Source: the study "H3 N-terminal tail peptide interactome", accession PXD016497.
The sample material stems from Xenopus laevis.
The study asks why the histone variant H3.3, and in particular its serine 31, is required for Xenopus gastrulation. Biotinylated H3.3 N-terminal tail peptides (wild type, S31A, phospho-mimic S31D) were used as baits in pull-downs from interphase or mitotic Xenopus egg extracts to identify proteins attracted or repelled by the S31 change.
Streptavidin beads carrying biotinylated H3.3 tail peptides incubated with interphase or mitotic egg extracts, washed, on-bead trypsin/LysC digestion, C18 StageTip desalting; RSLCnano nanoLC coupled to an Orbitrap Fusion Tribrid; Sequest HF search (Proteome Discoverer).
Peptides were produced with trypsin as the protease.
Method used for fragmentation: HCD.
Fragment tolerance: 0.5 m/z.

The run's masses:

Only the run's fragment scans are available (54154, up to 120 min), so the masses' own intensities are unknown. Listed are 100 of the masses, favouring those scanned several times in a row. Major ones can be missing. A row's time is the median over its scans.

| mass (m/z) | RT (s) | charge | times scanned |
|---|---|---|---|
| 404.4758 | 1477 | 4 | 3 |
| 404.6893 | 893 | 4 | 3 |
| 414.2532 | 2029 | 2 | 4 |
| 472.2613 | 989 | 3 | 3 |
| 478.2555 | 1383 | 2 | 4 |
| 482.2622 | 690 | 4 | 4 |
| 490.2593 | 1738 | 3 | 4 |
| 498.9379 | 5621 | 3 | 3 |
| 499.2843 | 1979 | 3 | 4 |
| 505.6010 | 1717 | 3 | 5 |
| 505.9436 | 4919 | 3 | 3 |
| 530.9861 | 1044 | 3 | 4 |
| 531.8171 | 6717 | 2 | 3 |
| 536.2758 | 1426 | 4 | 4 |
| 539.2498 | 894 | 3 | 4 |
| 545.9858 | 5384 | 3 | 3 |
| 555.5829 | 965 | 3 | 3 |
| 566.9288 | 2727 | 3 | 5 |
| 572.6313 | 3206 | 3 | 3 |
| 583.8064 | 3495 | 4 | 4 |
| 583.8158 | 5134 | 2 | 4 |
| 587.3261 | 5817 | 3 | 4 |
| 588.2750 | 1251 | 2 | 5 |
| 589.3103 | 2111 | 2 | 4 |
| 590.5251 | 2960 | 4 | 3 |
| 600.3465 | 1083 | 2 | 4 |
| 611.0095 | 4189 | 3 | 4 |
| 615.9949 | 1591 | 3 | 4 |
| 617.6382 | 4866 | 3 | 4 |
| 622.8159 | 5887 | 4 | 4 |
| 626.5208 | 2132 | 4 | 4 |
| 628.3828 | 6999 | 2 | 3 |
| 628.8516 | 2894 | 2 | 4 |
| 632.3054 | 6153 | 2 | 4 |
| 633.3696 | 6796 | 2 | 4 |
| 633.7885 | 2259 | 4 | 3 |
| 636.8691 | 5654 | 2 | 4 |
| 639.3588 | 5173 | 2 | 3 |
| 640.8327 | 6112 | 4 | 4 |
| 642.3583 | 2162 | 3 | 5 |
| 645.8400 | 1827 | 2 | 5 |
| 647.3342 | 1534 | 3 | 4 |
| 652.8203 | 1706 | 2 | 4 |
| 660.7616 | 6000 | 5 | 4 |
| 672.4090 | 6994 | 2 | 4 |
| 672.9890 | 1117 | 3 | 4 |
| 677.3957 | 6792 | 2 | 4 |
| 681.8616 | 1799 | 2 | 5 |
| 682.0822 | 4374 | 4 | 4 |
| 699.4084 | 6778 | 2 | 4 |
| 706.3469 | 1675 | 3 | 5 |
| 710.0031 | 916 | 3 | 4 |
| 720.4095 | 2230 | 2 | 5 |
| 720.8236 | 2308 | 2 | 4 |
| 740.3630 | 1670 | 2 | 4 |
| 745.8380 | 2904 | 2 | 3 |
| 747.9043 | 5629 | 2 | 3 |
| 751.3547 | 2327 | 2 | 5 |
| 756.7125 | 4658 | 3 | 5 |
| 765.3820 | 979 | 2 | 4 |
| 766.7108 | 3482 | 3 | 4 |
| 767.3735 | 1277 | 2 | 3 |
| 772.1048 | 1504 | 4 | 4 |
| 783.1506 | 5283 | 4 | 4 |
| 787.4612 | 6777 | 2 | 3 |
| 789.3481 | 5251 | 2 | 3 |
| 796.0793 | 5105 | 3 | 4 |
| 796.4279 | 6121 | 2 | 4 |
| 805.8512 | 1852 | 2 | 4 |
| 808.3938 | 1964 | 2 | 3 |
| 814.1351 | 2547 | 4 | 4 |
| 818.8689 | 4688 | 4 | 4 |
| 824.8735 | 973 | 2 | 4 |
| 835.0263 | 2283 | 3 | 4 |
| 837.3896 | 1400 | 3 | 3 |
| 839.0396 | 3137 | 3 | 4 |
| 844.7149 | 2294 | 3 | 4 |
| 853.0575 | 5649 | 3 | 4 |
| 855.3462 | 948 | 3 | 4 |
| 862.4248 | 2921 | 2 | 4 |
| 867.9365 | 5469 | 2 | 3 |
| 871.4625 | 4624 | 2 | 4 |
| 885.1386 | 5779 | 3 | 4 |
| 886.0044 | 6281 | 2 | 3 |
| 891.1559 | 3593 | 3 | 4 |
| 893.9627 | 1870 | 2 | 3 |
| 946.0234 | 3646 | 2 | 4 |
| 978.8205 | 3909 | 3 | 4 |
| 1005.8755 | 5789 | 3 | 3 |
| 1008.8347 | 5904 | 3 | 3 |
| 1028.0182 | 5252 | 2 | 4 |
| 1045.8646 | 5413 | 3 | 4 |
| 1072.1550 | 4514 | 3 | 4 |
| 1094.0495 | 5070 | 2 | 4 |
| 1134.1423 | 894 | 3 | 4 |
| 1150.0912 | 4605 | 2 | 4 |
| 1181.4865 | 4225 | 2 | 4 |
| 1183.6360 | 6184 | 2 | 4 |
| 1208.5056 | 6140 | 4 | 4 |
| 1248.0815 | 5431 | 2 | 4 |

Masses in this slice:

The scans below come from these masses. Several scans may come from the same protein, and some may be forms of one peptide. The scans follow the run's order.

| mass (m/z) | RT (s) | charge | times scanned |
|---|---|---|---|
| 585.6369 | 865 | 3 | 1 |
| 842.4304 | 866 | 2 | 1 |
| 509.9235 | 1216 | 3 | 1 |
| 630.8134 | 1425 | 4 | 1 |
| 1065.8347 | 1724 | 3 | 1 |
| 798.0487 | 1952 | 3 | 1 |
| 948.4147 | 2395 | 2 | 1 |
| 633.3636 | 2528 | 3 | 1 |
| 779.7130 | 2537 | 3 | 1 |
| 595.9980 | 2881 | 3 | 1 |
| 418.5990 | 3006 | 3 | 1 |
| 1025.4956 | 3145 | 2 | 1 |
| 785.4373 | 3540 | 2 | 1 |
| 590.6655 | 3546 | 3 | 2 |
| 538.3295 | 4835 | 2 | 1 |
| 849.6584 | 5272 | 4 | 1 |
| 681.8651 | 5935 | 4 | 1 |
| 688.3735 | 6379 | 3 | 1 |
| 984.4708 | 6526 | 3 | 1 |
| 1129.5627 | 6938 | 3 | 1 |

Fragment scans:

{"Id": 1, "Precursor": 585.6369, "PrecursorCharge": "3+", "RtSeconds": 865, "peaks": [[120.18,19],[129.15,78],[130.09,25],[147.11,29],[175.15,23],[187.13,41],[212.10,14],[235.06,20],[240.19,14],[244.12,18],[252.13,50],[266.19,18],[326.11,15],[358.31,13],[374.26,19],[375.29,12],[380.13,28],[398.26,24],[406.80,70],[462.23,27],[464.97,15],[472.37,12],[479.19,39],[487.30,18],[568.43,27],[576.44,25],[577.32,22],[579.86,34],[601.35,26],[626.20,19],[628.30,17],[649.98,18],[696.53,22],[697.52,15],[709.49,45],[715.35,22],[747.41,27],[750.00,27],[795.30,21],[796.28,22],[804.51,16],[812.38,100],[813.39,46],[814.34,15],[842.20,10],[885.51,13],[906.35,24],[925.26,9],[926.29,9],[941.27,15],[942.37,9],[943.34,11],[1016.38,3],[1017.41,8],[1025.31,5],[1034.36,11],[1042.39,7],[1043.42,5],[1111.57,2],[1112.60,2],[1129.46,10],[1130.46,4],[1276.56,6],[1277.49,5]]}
Fragment annotation:
- y1, 175.15
- y3, 374.26
- y4, 487.30
- y4 2+, 244.12
- y5, 601.35
- y6, 715.35
- y6 2+, 358.31
- y7, 812.38
- y7 2+, 406.80
- y9, 1042.39
- y10, 1129.46
- y11, 1276.56
- b2, 252.13
- b3, 380.13
- b4, 479.19
- b4 2+, 240.19
- b8, 943.34
- b8 2+, 472.37
- y10-H2O, 1111.57
- b2-NH3, 235.06
- b4-NH3 or y8-H2O 2+, 462.23
- precursor-H2O 3+, 579.86
- immonium F, 120.18
- y7 13C, 813.39
- y9 13C, 1043.42
- y10 13C, 1130.46
- y11 13C, 1277.49
First choice: NHQVFSTEPNNLKAR
Probability: 99%
Protein: Large ribosomal subunit protein eL28 (XELAEV_18035949mg, A0A974CGN8)

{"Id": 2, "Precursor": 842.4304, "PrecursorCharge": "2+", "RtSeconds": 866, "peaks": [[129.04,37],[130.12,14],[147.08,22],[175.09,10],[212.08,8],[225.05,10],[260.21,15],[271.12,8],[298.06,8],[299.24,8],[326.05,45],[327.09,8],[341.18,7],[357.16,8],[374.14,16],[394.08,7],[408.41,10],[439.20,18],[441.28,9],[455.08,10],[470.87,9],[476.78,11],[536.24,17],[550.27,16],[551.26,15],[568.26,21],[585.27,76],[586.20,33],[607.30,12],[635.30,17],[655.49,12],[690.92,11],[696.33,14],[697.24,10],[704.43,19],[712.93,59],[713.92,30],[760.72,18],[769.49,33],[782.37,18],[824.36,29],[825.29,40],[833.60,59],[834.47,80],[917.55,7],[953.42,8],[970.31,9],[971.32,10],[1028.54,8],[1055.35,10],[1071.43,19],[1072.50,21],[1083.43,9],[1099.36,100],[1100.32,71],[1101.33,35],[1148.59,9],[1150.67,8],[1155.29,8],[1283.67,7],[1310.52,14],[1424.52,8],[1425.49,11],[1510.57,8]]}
Fragment annotation:
- y1, 147.08
- y2, 260.21
- y3, 374.14
- y5, 585.27
- y7 2+, 408.41
- y10, 1148.59
- b2, 271.12
- b4, 536.24
- b5, 635.30
- b6, 782.37
- b8, 970.31
- b9, 1099.36
- b9 2+, 550.27
- b11, 1310.52
- b12, 1424.52
- b12 2+, 712.93
- b13 2+, 769.49
- y3-NH3, 357.16
- y5-NH3, 568.26
- y6-H2O, 696.33
- y13-NH3, 1510.57
- b8-NH3, 953.42
- a1, 129.04
- a5, 607.30
- precursor-H2O 2+, 833.60
- y5 13C, 586.20
- b9 13C, 1100.32
First choice: RNHQVFSTEPNNLK
Probability: 99%
Protein: Large ribosomal subunit protein eL28 (XELAEV_18035949mg, A0A974CGN8)

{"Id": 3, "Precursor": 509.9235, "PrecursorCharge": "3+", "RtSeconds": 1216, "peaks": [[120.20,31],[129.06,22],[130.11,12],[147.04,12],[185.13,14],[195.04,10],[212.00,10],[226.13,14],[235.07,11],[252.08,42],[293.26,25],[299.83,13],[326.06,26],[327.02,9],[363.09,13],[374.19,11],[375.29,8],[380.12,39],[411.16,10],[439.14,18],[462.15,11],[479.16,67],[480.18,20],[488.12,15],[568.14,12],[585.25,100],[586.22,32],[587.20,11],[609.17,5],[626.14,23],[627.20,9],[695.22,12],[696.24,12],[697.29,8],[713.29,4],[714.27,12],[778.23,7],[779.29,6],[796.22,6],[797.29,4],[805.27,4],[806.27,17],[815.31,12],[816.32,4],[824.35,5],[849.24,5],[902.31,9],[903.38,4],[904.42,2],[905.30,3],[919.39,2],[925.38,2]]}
Against scan 2, the neutral mass is about 156.10 Da lighter. Recurring here: scan 2's y1, y3 and y5. Moved by the same mass: that scan's b4 to 380.12 (b3 here), b5 to 479.16 (b4 here), b6 to 626.14 (b5 here).
Fragment annotation:
- y1, 147.04
- y3, 374.19
- y4, 488.12
- y5, 585.25
- y5 2+, 293.26
- y6, 714.27
- y7, 815.31
- y8, 902.31
- b2, 252.08
- b3, 380.12
- b4, 479.16
- b5, 626.14
- b6, 713.29
- y1-H2O, 129.06
- b2-NH3, 235.07
- b3-NH3, 363.09
- b4-NH3, 462.15
- b5-NH3, 609.17
- b6-H2O, 695.22
- b7-H2O, 796.22
- b8-H2O, 925.38
- y6-H2O or b6-NH3, 696.24
- immonium F, 120.20
- b4 13C, 480.18
- y5 13C, 586.22
- b5 13C, 627.20
- y7 13C, 816.32
- y8 13C, 903.38
First choice: NHQVFSTEPNNLK
Probability: 99%
Protein: Large ribosomal subunit protein eL28 (XELAEV_18035949mg, A0A974CGN8)

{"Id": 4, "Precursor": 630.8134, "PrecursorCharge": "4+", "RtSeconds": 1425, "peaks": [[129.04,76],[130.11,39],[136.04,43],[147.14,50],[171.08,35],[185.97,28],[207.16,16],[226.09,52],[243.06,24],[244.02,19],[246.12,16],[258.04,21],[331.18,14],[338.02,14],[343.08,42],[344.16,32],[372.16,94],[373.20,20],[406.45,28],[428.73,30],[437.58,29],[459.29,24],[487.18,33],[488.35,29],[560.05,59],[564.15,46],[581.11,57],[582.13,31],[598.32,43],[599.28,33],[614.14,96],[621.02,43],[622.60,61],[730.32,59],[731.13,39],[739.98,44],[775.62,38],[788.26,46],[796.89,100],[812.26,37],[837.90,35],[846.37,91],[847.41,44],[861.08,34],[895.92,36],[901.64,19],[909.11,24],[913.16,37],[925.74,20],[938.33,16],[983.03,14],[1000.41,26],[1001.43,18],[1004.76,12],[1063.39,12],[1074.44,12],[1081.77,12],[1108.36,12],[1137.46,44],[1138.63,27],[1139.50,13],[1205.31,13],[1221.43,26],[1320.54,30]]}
Fragment annotation:
- y1, 147.14
- y3, 372.16
- y4, 487.18
- y8 2+, 428.73
- y9, 913.16
- y10, 1000.41
- y11, 1137.46
- y14 2+, 739.98
- y15 2+, 796.89
- y16 2+, 846.37
- y17 2+, 895.92
- y19 2+, 1004.76
- b2, 243.06
- b7, 730.32
- y1-H2O, 129.04
- y2-NH3, 258.04
- y3 13C, 373.20
- y10 13C, 1001.43
- y11 13C, 1138.63
First choice: QNTPASMVVNNNIHSGGPSQDPKK
Probability: 99%
Protein: Elongin-A isoform X1 (LOC108716910, A0A8J0VBB1)

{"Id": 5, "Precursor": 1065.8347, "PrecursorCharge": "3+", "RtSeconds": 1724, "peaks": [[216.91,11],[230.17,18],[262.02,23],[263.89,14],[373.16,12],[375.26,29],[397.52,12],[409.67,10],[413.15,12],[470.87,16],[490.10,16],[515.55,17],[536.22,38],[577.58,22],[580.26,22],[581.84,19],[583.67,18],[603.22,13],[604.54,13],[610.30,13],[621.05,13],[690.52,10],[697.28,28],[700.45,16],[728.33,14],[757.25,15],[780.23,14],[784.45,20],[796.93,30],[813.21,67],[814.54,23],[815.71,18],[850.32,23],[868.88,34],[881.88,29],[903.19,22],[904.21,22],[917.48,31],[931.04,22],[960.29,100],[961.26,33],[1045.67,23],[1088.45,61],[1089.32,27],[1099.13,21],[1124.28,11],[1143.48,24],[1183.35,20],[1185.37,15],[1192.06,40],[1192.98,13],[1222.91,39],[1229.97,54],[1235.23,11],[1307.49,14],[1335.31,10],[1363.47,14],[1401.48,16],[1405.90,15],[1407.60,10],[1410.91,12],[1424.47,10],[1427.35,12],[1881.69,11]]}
Fragment annotation:
- y2, 262.02
- y3, 375.26
- y4, 490.10
- y9, 903.19
- y10, 960.29
- y11, 1088.45
- y22 2+, 1143.48
- y23 2+, 1192.06
- y26 2+, 1363.47
- y27 2+, 1427.35
- b7, 813.21
- b11 2+, 603.22
- b13, 1407.60
- b27 2+, 1410.91
- y10 13C, 961.26
- y11 13C, 1089.32
First choice: ITQQGERPPPTTTQDDNDIQGGGGQNDISR
Probability: 90%
Protein: Vasodilator-stimulated phosphoprotein (LOC108700560, A0A8J1LNH7)

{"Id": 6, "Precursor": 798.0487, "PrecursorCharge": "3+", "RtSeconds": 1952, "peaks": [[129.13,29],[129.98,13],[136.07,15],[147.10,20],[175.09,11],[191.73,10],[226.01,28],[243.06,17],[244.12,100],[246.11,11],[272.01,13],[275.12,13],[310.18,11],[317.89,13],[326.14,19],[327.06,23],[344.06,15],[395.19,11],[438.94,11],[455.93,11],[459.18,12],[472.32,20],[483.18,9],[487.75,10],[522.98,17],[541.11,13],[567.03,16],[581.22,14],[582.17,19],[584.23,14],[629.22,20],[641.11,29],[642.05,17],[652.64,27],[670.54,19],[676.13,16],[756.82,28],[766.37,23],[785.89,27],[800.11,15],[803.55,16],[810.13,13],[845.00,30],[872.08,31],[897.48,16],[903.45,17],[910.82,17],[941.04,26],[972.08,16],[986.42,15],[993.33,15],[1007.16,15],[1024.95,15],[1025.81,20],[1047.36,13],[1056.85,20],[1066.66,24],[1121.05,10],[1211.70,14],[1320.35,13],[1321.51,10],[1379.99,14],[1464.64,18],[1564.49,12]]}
Relative to scan 4, the neutral mass is about 128.10 Da lighter. Shared peaks include that scan's b2 and y1. Shifted by that mass, divided by the ion's charge: that scan's y3 to 244.12 (y2 here), y10 to 872.08 (y9 here), y14 2+ to 676.13 (y13 2+ here), y19 2+ to 941.04 (y18 2+ here).
Fragment annotation:
- y1, 147.10
- y2, 244.12
- y9, 872.08
- y13 2+, 676.13
- y14, 1464.64
- y17 2+, 897.48
- y18 2+, 941.04
- y20 2+, 1024.95
- b2, 243.06
- b3, 344.06
- y1-H2O, 129.13
- b3-H2O, 326.14
- b3-NH3, 327.06
- b6-H2O, 581.22
- b6-NH3, 582.17
- b2-NH3 or y2-H2O, 226.01
First choice: QNTPASMVVNNNIHSGGPSQDPK
Probability: 90%
Protein: Elongin-A isoform X1 (LOC108716910, A0A8J0VBB1)

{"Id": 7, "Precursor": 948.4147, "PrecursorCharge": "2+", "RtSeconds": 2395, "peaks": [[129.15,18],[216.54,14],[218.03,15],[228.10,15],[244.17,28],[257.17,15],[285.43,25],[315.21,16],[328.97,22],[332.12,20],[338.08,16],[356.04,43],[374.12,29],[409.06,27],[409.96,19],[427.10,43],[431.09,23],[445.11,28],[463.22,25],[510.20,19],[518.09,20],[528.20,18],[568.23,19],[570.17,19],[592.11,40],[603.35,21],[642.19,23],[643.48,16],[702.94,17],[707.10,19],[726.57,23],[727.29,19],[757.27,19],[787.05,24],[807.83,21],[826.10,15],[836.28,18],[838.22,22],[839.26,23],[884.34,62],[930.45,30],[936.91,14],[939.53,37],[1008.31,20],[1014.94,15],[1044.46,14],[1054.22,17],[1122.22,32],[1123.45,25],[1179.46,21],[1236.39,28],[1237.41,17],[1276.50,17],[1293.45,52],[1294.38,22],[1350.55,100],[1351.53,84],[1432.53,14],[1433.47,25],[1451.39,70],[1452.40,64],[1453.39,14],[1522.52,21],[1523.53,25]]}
Fragment annotation:
- y3, 332.12
- y4, 463.22
- y5, 592.11
- y6, 707.10
- y7, 838.22
- y9, 1008.31
- y11, 1122.22
- y12, 1179.46
- y13, 1236.39
- y14, 1293.45
- y15, 1350.55
- y16, 1451.39
- y17, 1522.52
- y19 2+, 826.10
- b5, 374.12
- b6, 445.11
- b8, 603.35
- b18, 1433.47
- b3-H2O, 228.10
- b5-H2O, 356.04
- b6-H2O, 427.10
- b7-H2O, 528.20
- b9-H2O, 642.19
- a7, 518.09
- y2 or a3, 218.03
- y14-NH3 or a17, 1276.50
- precursor-H2O 2+, 939.53
- y13 13C, 1237.41
- y14 13C, 1294.38
- y15 13C, 1351.53
- y16 13C, 1452.40
First choice: TSGGAATGGGGGGGLMDEMNAK
Probability: 99%
Protein: Vasodilator-stimulated phosphoprotein (LOC108700560, A0A8J1LNH7)

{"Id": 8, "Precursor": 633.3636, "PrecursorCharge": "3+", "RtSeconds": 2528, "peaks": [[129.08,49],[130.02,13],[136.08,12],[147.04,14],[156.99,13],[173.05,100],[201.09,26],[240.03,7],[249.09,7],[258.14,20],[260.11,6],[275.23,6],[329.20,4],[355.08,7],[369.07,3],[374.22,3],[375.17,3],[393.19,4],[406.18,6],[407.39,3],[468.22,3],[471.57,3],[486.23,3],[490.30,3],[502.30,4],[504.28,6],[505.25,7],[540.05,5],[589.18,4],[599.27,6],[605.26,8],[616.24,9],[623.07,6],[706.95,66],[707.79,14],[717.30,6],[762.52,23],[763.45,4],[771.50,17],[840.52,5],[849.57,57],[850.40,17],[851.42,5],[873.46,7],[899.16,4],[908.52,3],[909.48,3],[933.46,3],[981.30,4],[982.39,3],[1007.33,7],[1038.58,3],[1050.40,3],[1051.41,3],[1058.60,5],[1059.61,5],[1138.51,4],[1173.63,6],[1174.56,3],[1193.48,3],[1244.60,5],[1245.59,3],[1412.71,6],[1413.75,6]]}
Fragment annotation:
- y1, 147.04
- y2, 275.23
- y3, 406.18
- y4, 505.25
- y6, 717.30
- y8, 873.46
- y10, 1058.60
- y11, 1173.63
- y12, 1244.60
- y14, 1412.71
- y14 2+, 706.95
- y15 2+, 771.50
- y17 2+, 849.57
- y18 2+, 899.16
- b2, 201.09
- b5, 486.23
- y1-H2O, 129.08
- y15-H2O 2+, 762.52
- b3-H2O, 240.03
- b5-H2O, 468.22
- a2, 173.05
- a4, 329.20
- b3 or y2-NH3, 258.14
- y11 13C, 1174.56
- y12 13C, 1245.59
- y14 13C, 1413.75
First choice: TVGVEPAADGKGVIVVMKK
Probability: 99%
Protein: Large ribosomal subunit protein eL28 (XELAEV_18035949mg, A0A974CGN8)

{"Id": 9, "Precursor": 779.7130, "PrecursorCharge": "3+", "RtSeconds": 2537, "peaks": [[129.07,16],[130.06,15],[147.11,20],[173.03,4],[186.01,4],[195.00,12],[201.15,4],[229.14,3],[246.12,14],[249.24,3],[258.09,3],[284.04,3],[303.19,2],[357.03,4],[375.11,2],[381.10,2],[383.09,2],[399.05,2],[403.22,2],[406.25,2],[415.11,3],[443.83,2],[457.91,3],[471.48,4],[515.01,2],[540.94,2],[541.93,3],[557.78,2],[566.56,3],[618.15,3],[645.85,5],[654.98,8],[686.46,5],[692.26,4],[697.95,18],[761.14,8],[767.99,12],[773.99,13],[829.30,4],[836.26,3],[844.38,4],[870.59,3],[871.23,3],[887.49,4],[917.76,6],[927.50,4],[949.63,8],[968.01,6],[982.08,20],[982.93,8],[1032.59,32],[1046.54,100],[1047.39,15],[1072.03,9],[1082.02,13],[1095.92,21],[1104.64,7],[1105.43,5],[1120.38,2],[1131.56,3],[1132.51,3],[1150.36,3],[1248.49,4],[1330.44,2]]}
Fragment annotation:
- y1, 147.11
- y2, 246.12
- y3, 375.11
- y8 2+, 541.93
- y17 2+, 1072.03
- b2, 195.00
- b4, 381.10
- b7, 829.30
- b7 2+, 415.11
- b14 2+, 844.38
- b16 2+, 982.08
- b16 3+, 654.98
- b17 2+, 1046.54
- b18 2+, 1095.92
- y1-H2O, 129.07
- y2-NH3, 229.14
- precursor-H2O 3+, 773.99
First choice: GHGEYREIPSEREFFQEVK
Probability: 99%
Protein: Thioredoxin domain-containing protein 9 (txndc9.L, Q7SYR8)

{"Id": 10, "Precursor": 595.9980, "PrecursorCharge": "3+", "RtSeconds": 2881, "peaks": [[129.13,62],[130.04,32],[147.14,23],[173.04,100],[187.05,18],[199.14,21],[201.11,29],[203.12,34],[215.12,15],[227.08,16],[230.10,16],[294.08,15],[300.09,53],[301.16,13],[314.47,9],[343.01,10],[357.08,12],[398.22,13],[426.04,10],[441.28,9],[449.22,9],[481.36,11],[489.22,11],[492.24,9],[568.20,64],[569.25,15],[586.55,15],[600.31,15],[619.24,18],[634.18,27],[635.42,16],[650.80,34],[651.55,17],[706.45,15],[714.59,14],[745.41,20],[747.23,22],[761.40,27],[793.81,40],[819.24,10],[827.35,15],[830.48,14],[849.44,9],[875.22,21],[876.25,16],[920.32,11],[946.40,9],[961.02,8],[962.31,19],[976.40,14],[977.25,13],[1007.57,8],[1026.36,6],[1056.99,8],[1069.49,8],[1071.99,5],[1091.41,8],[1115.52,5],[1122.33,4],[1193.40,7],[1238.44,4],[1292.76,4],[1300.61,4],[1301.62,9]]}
Against scan 8, this peptide measures about 112.10 Da lighter. The peaks in common include that scan's b2 and y1. Moved by the same mass, divided by the ion's charge: that scan's y3 to 294.08 (y2 here), y8 to 761.40 (y7 here), y10 to 946.40 (y9 here), y14 to 1300.61 (y13 here), y14 2+ to 650.80 (y13 2+ here).
Fragment annotation:
- y1, 147.14
- y2, 294.08
- y4, 492.24
- y7, 761.40
- y9, 946.40
- y13, 1300.61
- y13 2+, 650.80
- y16 2+, 793.81
- b2, 201.11
- b4, 357.08
- b10 2+, 449.22
- b16 2+, 747.23
- y1-H2O, 129.13
- y11-NH3, 1115.52
- y14-H2O 2+, 706.45
- b11-H2O, 1007.57
- a2, 173.04
- a3, 230.10
First choice: TVGVEPAADGKGVIVVM[Oxidation]K
Probability: 90%
Protein: Large ribosomal subunit protein eL28 (XELAEV_18035949mg, A0A974CGN8)

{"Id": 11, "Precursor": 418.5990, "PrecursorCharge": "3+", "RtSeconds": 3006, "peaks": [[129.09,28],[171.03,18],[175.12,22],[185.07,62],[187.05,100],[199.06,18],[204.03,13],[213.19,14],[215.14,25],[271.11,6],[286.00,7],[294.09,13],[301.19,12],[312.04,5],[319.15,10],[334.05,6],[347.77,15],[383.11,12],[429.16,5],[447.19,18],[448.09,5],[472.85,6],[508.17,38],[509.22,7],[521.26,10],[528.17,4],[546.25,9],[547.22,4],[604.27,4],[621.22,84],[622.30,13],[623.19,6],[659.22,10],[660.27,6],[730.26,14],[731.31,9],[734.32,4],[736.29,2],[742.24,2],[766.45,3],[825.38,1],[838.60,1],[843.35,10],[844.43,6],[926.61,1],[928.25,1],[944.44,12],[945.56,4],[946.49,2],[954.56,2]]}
Fragment annotation:
- y2, 204.03
- y3, 319.15
- y4, 447.19
- y5, 546.25
- y6, 659.22
- y7, 730.26
- y8, 843.35
- y9, 944.44
- y9 2+, 472.85
- y10 2+, 521.26
- b2, 213.19
- y1-H2O, 129.09
- y2-NH3, 187.05
- y3-H2O, 301.19
- y4-H2O, 429.16
- y5-H2O, 528.17
- a2, 185.07
- a4, 383.11
- y4 13C, 448.09
- y5 13C, 547.22
- y6 13C, 660.27
- y8 13C, 844.43
- y9 13C, 945.56
First choice: VIPTLALVKDGK
Probability: 99%
Protein: Thioredoxin domain-containing protein 9 (txndc9.L, Q7SYR8)

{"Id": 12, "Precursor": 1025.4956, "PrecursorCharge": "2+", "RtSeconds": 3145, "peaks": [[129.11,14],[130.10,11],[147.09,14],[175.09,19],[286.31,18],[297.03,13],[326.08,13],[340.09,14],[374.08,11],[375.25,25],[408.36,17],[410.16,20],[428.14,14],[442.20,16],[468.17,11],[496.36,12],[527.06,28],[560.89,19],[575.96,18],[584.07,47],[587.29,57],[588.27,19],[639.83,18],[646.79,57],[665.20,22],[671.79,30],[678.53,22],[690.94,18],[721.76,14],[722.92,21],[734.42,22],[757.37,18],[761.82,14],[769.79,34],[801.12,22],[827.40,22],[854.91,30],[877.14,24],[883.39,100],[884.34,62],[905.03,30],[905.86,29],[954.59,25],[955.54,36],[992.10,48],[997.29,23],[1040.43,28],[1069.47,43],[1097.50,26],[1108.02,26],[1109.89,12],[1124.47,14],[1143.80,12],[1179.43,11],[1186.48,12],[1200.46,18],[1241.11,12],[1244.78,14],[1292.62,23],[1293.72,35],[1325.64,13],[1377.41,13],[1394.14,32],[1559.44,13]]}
Fragment annotation:
- y1, 175.09
- y3, 375.25
- y5, 587.29
- y8, 883.39
- y13, 1292.62
- y13 2+, 646.79
- y19 2+, 854.91
- b6, 527.06
- b7, 584.07
- a5, 442.20
- y5 13C, 588.27
- y8 13C, 884.34
First choice: [Gln->pyro-Glu]-QDDAGGGSSPVGGVPAKPDISR
Probability: 90%
Protein: Vasodilator-stimulated phosphoprotein (LOC108700560, A0A8J1LNH7)

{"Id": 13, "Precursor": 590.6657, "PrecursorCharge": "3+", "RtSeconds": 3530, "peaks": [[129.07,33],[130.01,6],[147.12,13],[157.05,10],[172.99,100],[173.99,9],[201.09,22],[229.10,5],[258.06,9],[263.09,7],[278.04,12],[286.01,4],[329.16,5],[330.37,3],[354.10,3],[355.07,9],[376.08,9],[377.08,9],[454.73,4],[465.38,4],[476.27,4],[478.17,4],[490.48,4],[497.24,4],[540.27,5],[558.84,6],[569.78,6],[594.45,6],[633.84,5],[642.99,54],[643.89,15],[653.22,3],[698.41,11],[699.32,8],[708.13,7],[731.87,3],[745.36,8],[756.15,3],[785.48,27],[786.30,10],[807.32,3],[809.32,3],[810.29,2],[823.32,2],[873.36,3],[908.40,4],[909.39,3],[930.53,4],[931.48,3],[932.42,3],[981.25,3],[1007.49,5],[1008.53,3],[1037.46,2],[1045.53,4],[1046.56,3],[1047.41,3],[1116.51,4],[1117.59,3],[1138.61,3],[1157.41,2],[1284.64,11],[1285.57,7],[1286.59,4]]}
Compared with scan 10, this peptide measures about 16.00 Da lighter. Recurring here: scan 10's b2 and y1. Moved by the same mass: that scan's y2 to 278.04, y4 to 476.27, y7 to 745.36, y9 to 930.53, y13 to 1284.64.
Fragment annotation:
- y1, 147.12
- y2, 278.04
- y4, 476.27
- y7, 745.36
- y9, 930.53
- y10, 1045.53
- y11, 1116.51
- y11 2+, 558.84
- y12 2+, 594.45
- y13, 1284.64
- y13 2+, 642.99
- y16 2+, 785.48
- b2, 201.09
- b3, 258.06
- y1-H2O, 129.07
- y14-H2O 2+, 698.41
- a2, 172.99
- a4, 329.16
- y9 13C, 931.48
- y10 13C, 1046.56
- y11 13C, 1117.59
- y13 13C, 1285.57
First choice: TVGVEPAADGKGVIVVMK
Probability: 99%
Protein: Large ribosomal subunit protein eL28 (XELAEV_18035949mg, A0A974CGN8)

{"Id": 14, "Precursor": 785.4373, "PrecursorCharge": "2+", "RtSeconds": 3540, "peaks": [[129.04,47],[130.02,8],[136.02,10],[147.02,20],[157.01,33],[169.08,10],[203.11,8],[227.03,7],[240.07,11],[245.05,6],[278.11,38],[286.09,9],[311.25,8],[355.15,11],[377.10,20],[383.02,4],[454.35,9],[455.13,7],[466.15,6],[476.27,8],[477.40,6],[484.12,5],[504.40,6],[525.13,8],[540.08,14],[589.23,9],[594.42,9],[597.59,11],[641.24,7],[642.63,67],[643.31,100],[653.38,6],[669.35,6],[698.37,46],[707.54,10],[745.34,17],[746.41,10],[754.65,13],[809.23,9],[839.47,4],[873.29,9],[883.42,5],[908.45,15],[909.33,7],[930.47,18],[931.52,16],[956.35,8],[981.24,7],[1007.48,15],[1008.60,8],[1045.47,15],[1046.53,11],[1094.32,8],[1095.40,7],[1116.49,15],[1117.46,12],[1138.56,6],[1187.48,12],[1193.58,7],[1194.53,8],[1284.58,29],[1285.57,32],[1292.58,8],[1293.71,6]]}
Relative to scan 13, this peptide measures about 200.12 Da lighter. Shared peaks include that scan's y4, y7, y9, y10, y11, y12 2+, y13 and y13 2+.
Fragment annotation:
- y1, 147.02
- y2, 278.11
- y3, 377.10
- y4, 476.27
- y5, 589.23
- y7, 745.34
- y9, 930.47
- y9 2+, 466.15
- y10, 1045.47
- y11, 1116.49
- y12, 1187.48
- y12 2+, 594.42
- y13, 1284.58
- y13 2+, 643.31
- y14 2+, 707.54
- b2, 157.01
- b3, 286.09
- b4, 383.02
- b6, 525.13
- b12, 1094.32
- b13, 1193.58
- b14, 1292.58
- y14-H2O 2+, 698.37
- a2, 129.04
- a4, 355.15
- y7 13C, 746.41
- y10 13C, 1046.53
- y11 13C, 1117.46
- b14 13C, 1293.71
First choice: GVEPAADGKGVIVVMK
Probability: 99%
Protein: Large ribosomal subunit protein eL28 (XELAEV_18035949mg, A0A974CGN8)

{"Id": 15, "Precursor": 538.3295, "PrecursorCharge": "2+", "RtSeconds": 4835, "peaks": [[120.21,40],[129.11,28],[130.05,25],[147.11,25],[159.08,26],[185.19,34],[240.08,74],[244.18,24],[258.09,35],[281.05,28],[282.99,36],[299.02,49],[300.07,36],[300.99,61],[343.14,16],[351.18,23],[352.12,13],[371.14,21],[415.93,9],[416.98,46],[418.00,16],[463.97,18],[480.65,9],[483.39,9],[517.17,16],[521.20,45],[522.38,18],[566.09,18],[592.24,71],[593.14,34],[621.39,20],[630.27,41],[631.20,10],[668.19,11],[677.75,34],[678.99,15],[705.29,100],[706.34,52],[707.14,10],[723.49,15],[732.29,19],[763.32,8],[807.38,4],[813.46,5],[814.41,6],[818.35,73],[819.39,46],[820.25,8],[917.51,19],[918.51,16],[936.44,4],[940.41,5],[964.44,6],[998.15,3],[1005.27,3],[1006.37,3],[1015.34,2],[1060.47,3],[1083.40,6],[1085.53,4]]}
Fragment annotation:
- y1, 147.11
- y3, 351.18
- y4, 463.97
- y5, 521.20
- y6, 592.24
- y7, 705.29
- y8, 818.35
- y9, 917.51
- b2, 159.08
- b3, 258.09
- b4, 371.14
- y1-H2O, 129.11
- b3-H2O, 240.08
- a4, 343.14
- immonium F, 120.21
- y5 13C, 522.38
- y6 13C, 593.14
- y7 13C, 706.34
- y8 13C, 819.39
First choice: ASVILAGLGFK
Probability: 99%
Protein: ATP-binding cassette sub-family F member 3 (LOC398565, Q7ZX02)

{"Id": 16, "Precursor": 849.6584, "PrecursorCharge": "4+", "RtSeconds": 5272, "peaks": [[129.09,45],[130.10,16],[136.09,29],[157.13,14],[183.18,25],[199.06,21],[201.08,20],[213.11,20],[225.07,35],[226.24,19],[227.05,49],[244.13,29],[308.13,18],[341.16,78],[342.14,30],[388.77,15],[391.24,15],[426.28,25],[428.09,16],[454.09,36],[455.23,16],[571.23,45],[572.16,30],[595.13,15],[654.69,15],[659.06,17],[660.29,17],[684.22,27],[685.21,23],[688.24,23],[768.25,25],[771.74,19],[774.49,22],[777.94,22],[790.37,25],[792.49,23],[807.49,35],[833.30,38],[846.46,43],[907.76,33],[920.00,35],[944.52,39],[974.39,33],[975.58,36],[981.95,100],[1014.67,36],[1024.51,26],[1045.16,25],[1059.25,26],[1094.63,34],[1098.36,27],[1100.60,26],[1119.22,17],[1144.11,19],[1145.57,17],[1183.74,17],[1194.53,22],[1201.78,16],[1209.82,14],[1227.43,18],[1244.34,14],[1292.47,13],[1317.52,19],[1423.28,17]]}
Fragment annotation: none
First choice: no confident match

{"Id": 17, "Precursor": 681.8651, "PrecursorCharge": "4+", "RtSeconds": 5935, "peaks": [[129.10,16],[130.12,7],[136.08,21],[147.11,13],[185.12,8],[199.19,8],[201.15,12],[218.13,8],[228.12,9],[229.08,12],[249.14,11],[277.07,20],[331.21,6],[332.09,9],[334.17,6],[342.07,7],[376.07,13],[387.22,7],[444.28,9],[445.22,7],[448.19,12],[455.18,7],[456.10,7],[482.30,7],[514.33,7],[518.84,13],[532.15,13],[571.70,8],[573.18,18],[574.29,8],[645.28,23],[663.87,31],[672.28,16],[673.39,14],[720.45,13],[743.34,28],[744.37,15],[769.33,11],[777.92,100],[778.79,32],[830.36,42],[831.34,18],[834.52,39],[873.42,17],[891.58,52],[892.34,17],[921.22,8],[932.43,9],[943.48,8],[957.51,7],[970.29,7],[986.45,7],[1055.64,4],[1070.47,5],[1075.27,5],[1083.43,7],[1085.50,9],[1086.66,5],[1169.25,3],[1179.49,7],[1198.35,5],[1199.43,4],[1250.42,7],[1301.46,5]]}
Fragment annotation:
- y1, 147.11
- y2, 218.13
- y3, 331.21
- y4, 444.28
- y5, 573.18
- y6, 672.28
- y7, 743.34
- y8, 830.36
- y9, 943.48
- b3, 334.17
- b8, 970.29
- b9, 1083.43
- b10, 1198.35
- b11 2+, 663.87
- b12 2+, 720.45
- b13 2+, 777.92
- b13 3+, 518.84
- b14 2+, 834.52
- b15 2+, 891.58
- b13-NH3 2+ or b13-H2O 2+, 769.33
- immonium Y, 136.08
- y5 13C, 574.29
- y7 13C, 744.37
- y8 13C, 831.34
- b10 13C, 1199.43
First choice: IGYFSQHHIDQLDLNISAVELLAK
Probability: 99%
Protein: ATP-binding cassette sub-family F member 3 (LOC398565, Q7ZX02)

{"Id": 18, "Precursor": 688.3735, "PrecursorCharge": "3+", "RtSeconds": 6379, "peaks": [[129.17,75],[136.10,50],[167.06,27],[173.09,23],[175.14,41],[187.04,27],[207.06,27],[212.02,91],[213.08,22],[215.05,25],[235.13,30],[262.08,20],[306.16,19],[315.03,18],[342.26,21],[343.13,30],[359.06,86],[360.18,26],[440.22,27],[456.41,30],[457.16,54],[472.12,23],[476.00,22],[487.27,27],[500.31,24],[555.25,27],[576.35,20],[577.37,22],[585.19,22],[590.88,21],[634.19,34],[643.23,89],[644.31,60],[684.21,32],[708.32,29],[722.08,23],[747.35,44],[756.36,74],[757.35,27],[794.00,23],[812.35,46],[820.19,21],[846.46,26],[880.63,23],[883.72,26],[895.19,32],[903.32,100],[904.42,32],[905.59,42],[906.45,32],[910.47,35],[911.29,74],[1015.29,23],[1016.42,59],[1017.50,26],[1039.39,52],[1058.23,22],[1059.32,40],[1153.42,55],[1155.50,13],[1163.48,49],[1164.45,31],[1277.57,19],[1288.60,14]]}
Fragment annotation:
- y1, 175.14
- y4, 487.27
- y5, 634.19
- y6, 747.35
- y7, 910.47
- y8, 1039.39
- b5, 555.25
- b6, 684.21
- b7, 812.35
- b8, 911.29
- b8 2+, 456.41
- b10, 1153.42
- b10 2+, 577.37
- a1, 129.17
- immonium Y, 136.10
First choice: RGQNVEQVLEYLFIQAR
Probability: 99%
Protein: MGC81920 protein (ubap1.S, Q6AX91)

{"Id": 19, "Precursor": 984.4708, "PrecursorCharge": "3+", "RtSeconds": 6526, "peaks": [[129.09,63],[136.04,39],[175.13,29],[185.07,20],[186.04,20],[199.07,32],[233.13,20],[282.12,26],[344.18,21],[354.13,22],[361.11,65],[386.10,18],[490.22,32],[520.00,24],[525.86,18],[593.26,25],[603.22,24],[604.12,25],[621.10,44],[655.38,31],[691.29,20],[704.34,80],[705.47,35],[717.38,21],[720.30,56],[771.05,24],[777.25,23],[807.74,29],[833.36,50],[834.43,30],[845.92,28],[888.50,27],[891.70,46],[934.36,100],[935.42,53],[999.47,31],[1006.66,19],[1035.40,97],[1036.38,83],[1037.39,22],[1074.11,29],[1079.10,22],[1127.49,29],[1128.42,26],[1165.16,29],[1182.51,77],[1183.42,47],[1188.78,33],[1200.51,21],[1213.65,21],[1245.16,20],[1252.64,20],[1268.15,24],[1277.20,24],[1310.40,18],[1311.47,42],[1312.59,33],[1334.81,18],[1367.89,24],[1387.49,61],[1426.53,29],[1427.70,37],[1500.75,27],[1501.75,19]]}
Fragment annotation:
- y1, 175.13
- y2, 361.11
- y3, 490.22
- y4, 603.22
- y5, 704.34
- y6, 833.36
- y7, 934.36
- y8, 1035.40
- y9, 1182.51
- y10, 1311.47
- y11, 1426.53
- b5, 621.10
- b6, 720.30
- b7, 777.25
- y18-H2O 2+, 1079.10
- y21-H2O 2+, 1213.65
- b5-NH3, 604.12
- a5, 593.26
- immonium Y, 136.04
- y5 13C, 705.47
- y6 13C, 834.43
- y7 13C, 935.42
- y9 13C, 1183.42
- y10 13C, 1312.59
First choice: TKDYIVGFTDLGNTDEFTTETLEWR
Probability: 98%
Protein: Thioredoxin domain-containing protein 9 (txndc9.L, Q7SYR8)

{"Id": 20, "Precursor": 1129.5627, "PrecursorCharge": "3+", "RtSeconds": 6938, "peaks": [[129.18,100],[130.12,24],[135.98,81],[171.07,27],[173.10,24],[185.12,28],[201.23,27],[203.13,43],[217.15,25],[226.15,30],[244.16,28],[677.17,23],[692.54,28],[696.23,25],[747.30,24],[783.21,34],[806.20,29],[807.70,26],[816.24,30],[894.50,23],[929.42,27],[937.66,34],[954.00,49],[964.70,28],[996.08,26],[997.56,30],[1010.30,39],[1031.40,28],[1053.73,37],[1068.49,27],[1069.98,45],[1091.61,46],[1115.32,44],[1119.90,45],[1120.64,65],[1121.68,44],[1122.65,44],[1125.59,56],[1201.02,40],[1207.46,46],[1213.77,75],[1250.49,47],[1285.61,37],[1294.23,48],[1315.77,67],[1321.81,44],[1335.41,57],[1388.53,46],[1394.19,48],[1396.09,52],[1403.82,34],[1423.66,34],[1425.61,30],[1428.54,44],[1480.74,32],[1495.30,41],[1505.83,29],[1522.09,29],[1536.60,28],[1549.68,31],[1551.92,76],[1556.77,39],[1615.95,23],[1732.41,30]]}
Fragment annotation: none
First choice: not identified

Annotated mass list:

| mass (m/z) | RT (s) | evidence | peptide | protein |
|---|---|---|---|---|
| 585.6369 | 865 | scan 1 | NHQVFSTEPNNLKAR | Large ribosomal subunit protein eL28 (A0A974CGN8) |
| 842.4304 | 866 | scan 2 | RNHQVFSTEPNNLK | Large ribosomal subunit protein eL28 (A0A974CGN8) |
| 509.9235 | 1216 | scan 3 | NHQVFSTEPNNLK | Large ribosomal subunit protein eL28 (A0A974CGN8) |
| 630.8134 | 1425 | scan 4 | QNTPASMVVNNNIHSGGPSQDPKK | Elongin-A isoform X1 (A0A8J0VBB1) |
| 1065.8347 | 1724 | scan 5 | ITQQGERPPPTTTQDDNDIQGGGGQNDISR | Vasodilator-stimulated phosphoprotein (A0A8J1LNH7) |
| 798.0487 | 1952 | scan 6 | QNTPASMVVNNNIHSGGPSQDPK | Elongin-A isoform X1 (A0A8J0VBB1) |
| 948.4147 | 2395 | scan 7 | TSGGAATGGGGGGGLMDEMNAK | Vasodilator-stimulated phosphoprotein (A0A8J1LNH7) |
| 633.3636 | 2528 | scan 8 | TVGVEPAADGKGVIVVMKK | Large ribosomal subunit protein eL28 (A0A974CGN8) |
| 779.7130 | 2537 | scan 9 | GHGEYREIPSEREFFQEVK | txndc9.L |
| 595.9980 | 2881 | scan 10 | TVGVEPAADGKGVIVVM[Oxidation]K | Large ribosomal subunit protein eL28 (A0A974CGN8) |
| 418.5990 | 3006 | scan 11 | VIPTLALVKDGK | txndc9.L |
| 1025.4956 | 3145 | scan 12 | [Gln->pyro-Glu]-QDDAGGGSSPVGGVPAKPDISR | Vasodilator-stimulated phosphoprotein (A0A8J1LNH7) |
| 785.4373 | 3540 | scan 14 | GVEPAADGKGVIVVMK | Large ribosomal subunit protein eL28 (A0A974CGN8) |
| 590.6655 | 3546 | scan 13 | TVGVEPAADGKGVIVVMK | Large ribosomal subunit protein eL28 (A0A974CGN8) |
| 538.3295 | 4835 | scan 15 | ASVILAGLGFK | ATP-binding cassette sub-family F member 3 (Q7ZX02) |
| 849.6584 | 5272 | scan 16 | unassigned | - |
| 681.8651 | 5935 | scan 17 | IGYFSQHHIDQLDLNISAVELLAK | ATP-binding cassette sub-family F member 3 (Q7ZX02) |
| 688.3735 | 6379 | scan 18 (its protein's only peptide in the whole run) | RGQNVEQVLEYLFIQAR | ubap1.S (rests on one peptide) |
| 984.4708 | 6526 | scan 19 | TKDYIVGFTDLGNTDEFTTETLEWR | txndc9.L |
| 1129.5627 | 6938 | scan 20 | unassigned | - |

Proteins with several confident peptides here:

- Scans 1, 2, 3, 8, 10, 13 and 14: 6 peptides of Large ribosomal subunit protein eL28 (XELAEV_18035949mg, A0A974CGN8). These scans cover residues 52-67 and 80-98 of its 169 residues.
- Scans 4 and 6: 2 peptides of Elongin-A isoform X1 (LOC108716910, A0A8J0VBB1). These scans cover residues 552-575 of its 598 residues.
- Scans 5, 7 and 12: 3 peptides of Vasodilator-stimulated phosphoprotein (LOC108700560, A0A8J1LNH7). These scans cover residues 220-263 and 270-299 of its 367 residues.
- Scans 9, 11 and 19: 3 peptides of Thioredoxin domain-containing protein 9 (txndc9.L, Q7SYR8). These scans cover residues 69-87 and 142-178 of its 226 residues.
- Scans 15 and 17: 2 peptides of ATP-binding cassette sub-family F member 3 (LOC398565, Q7ZX02). These scans cover residues 312-322 and 562-585 of its 714 residues.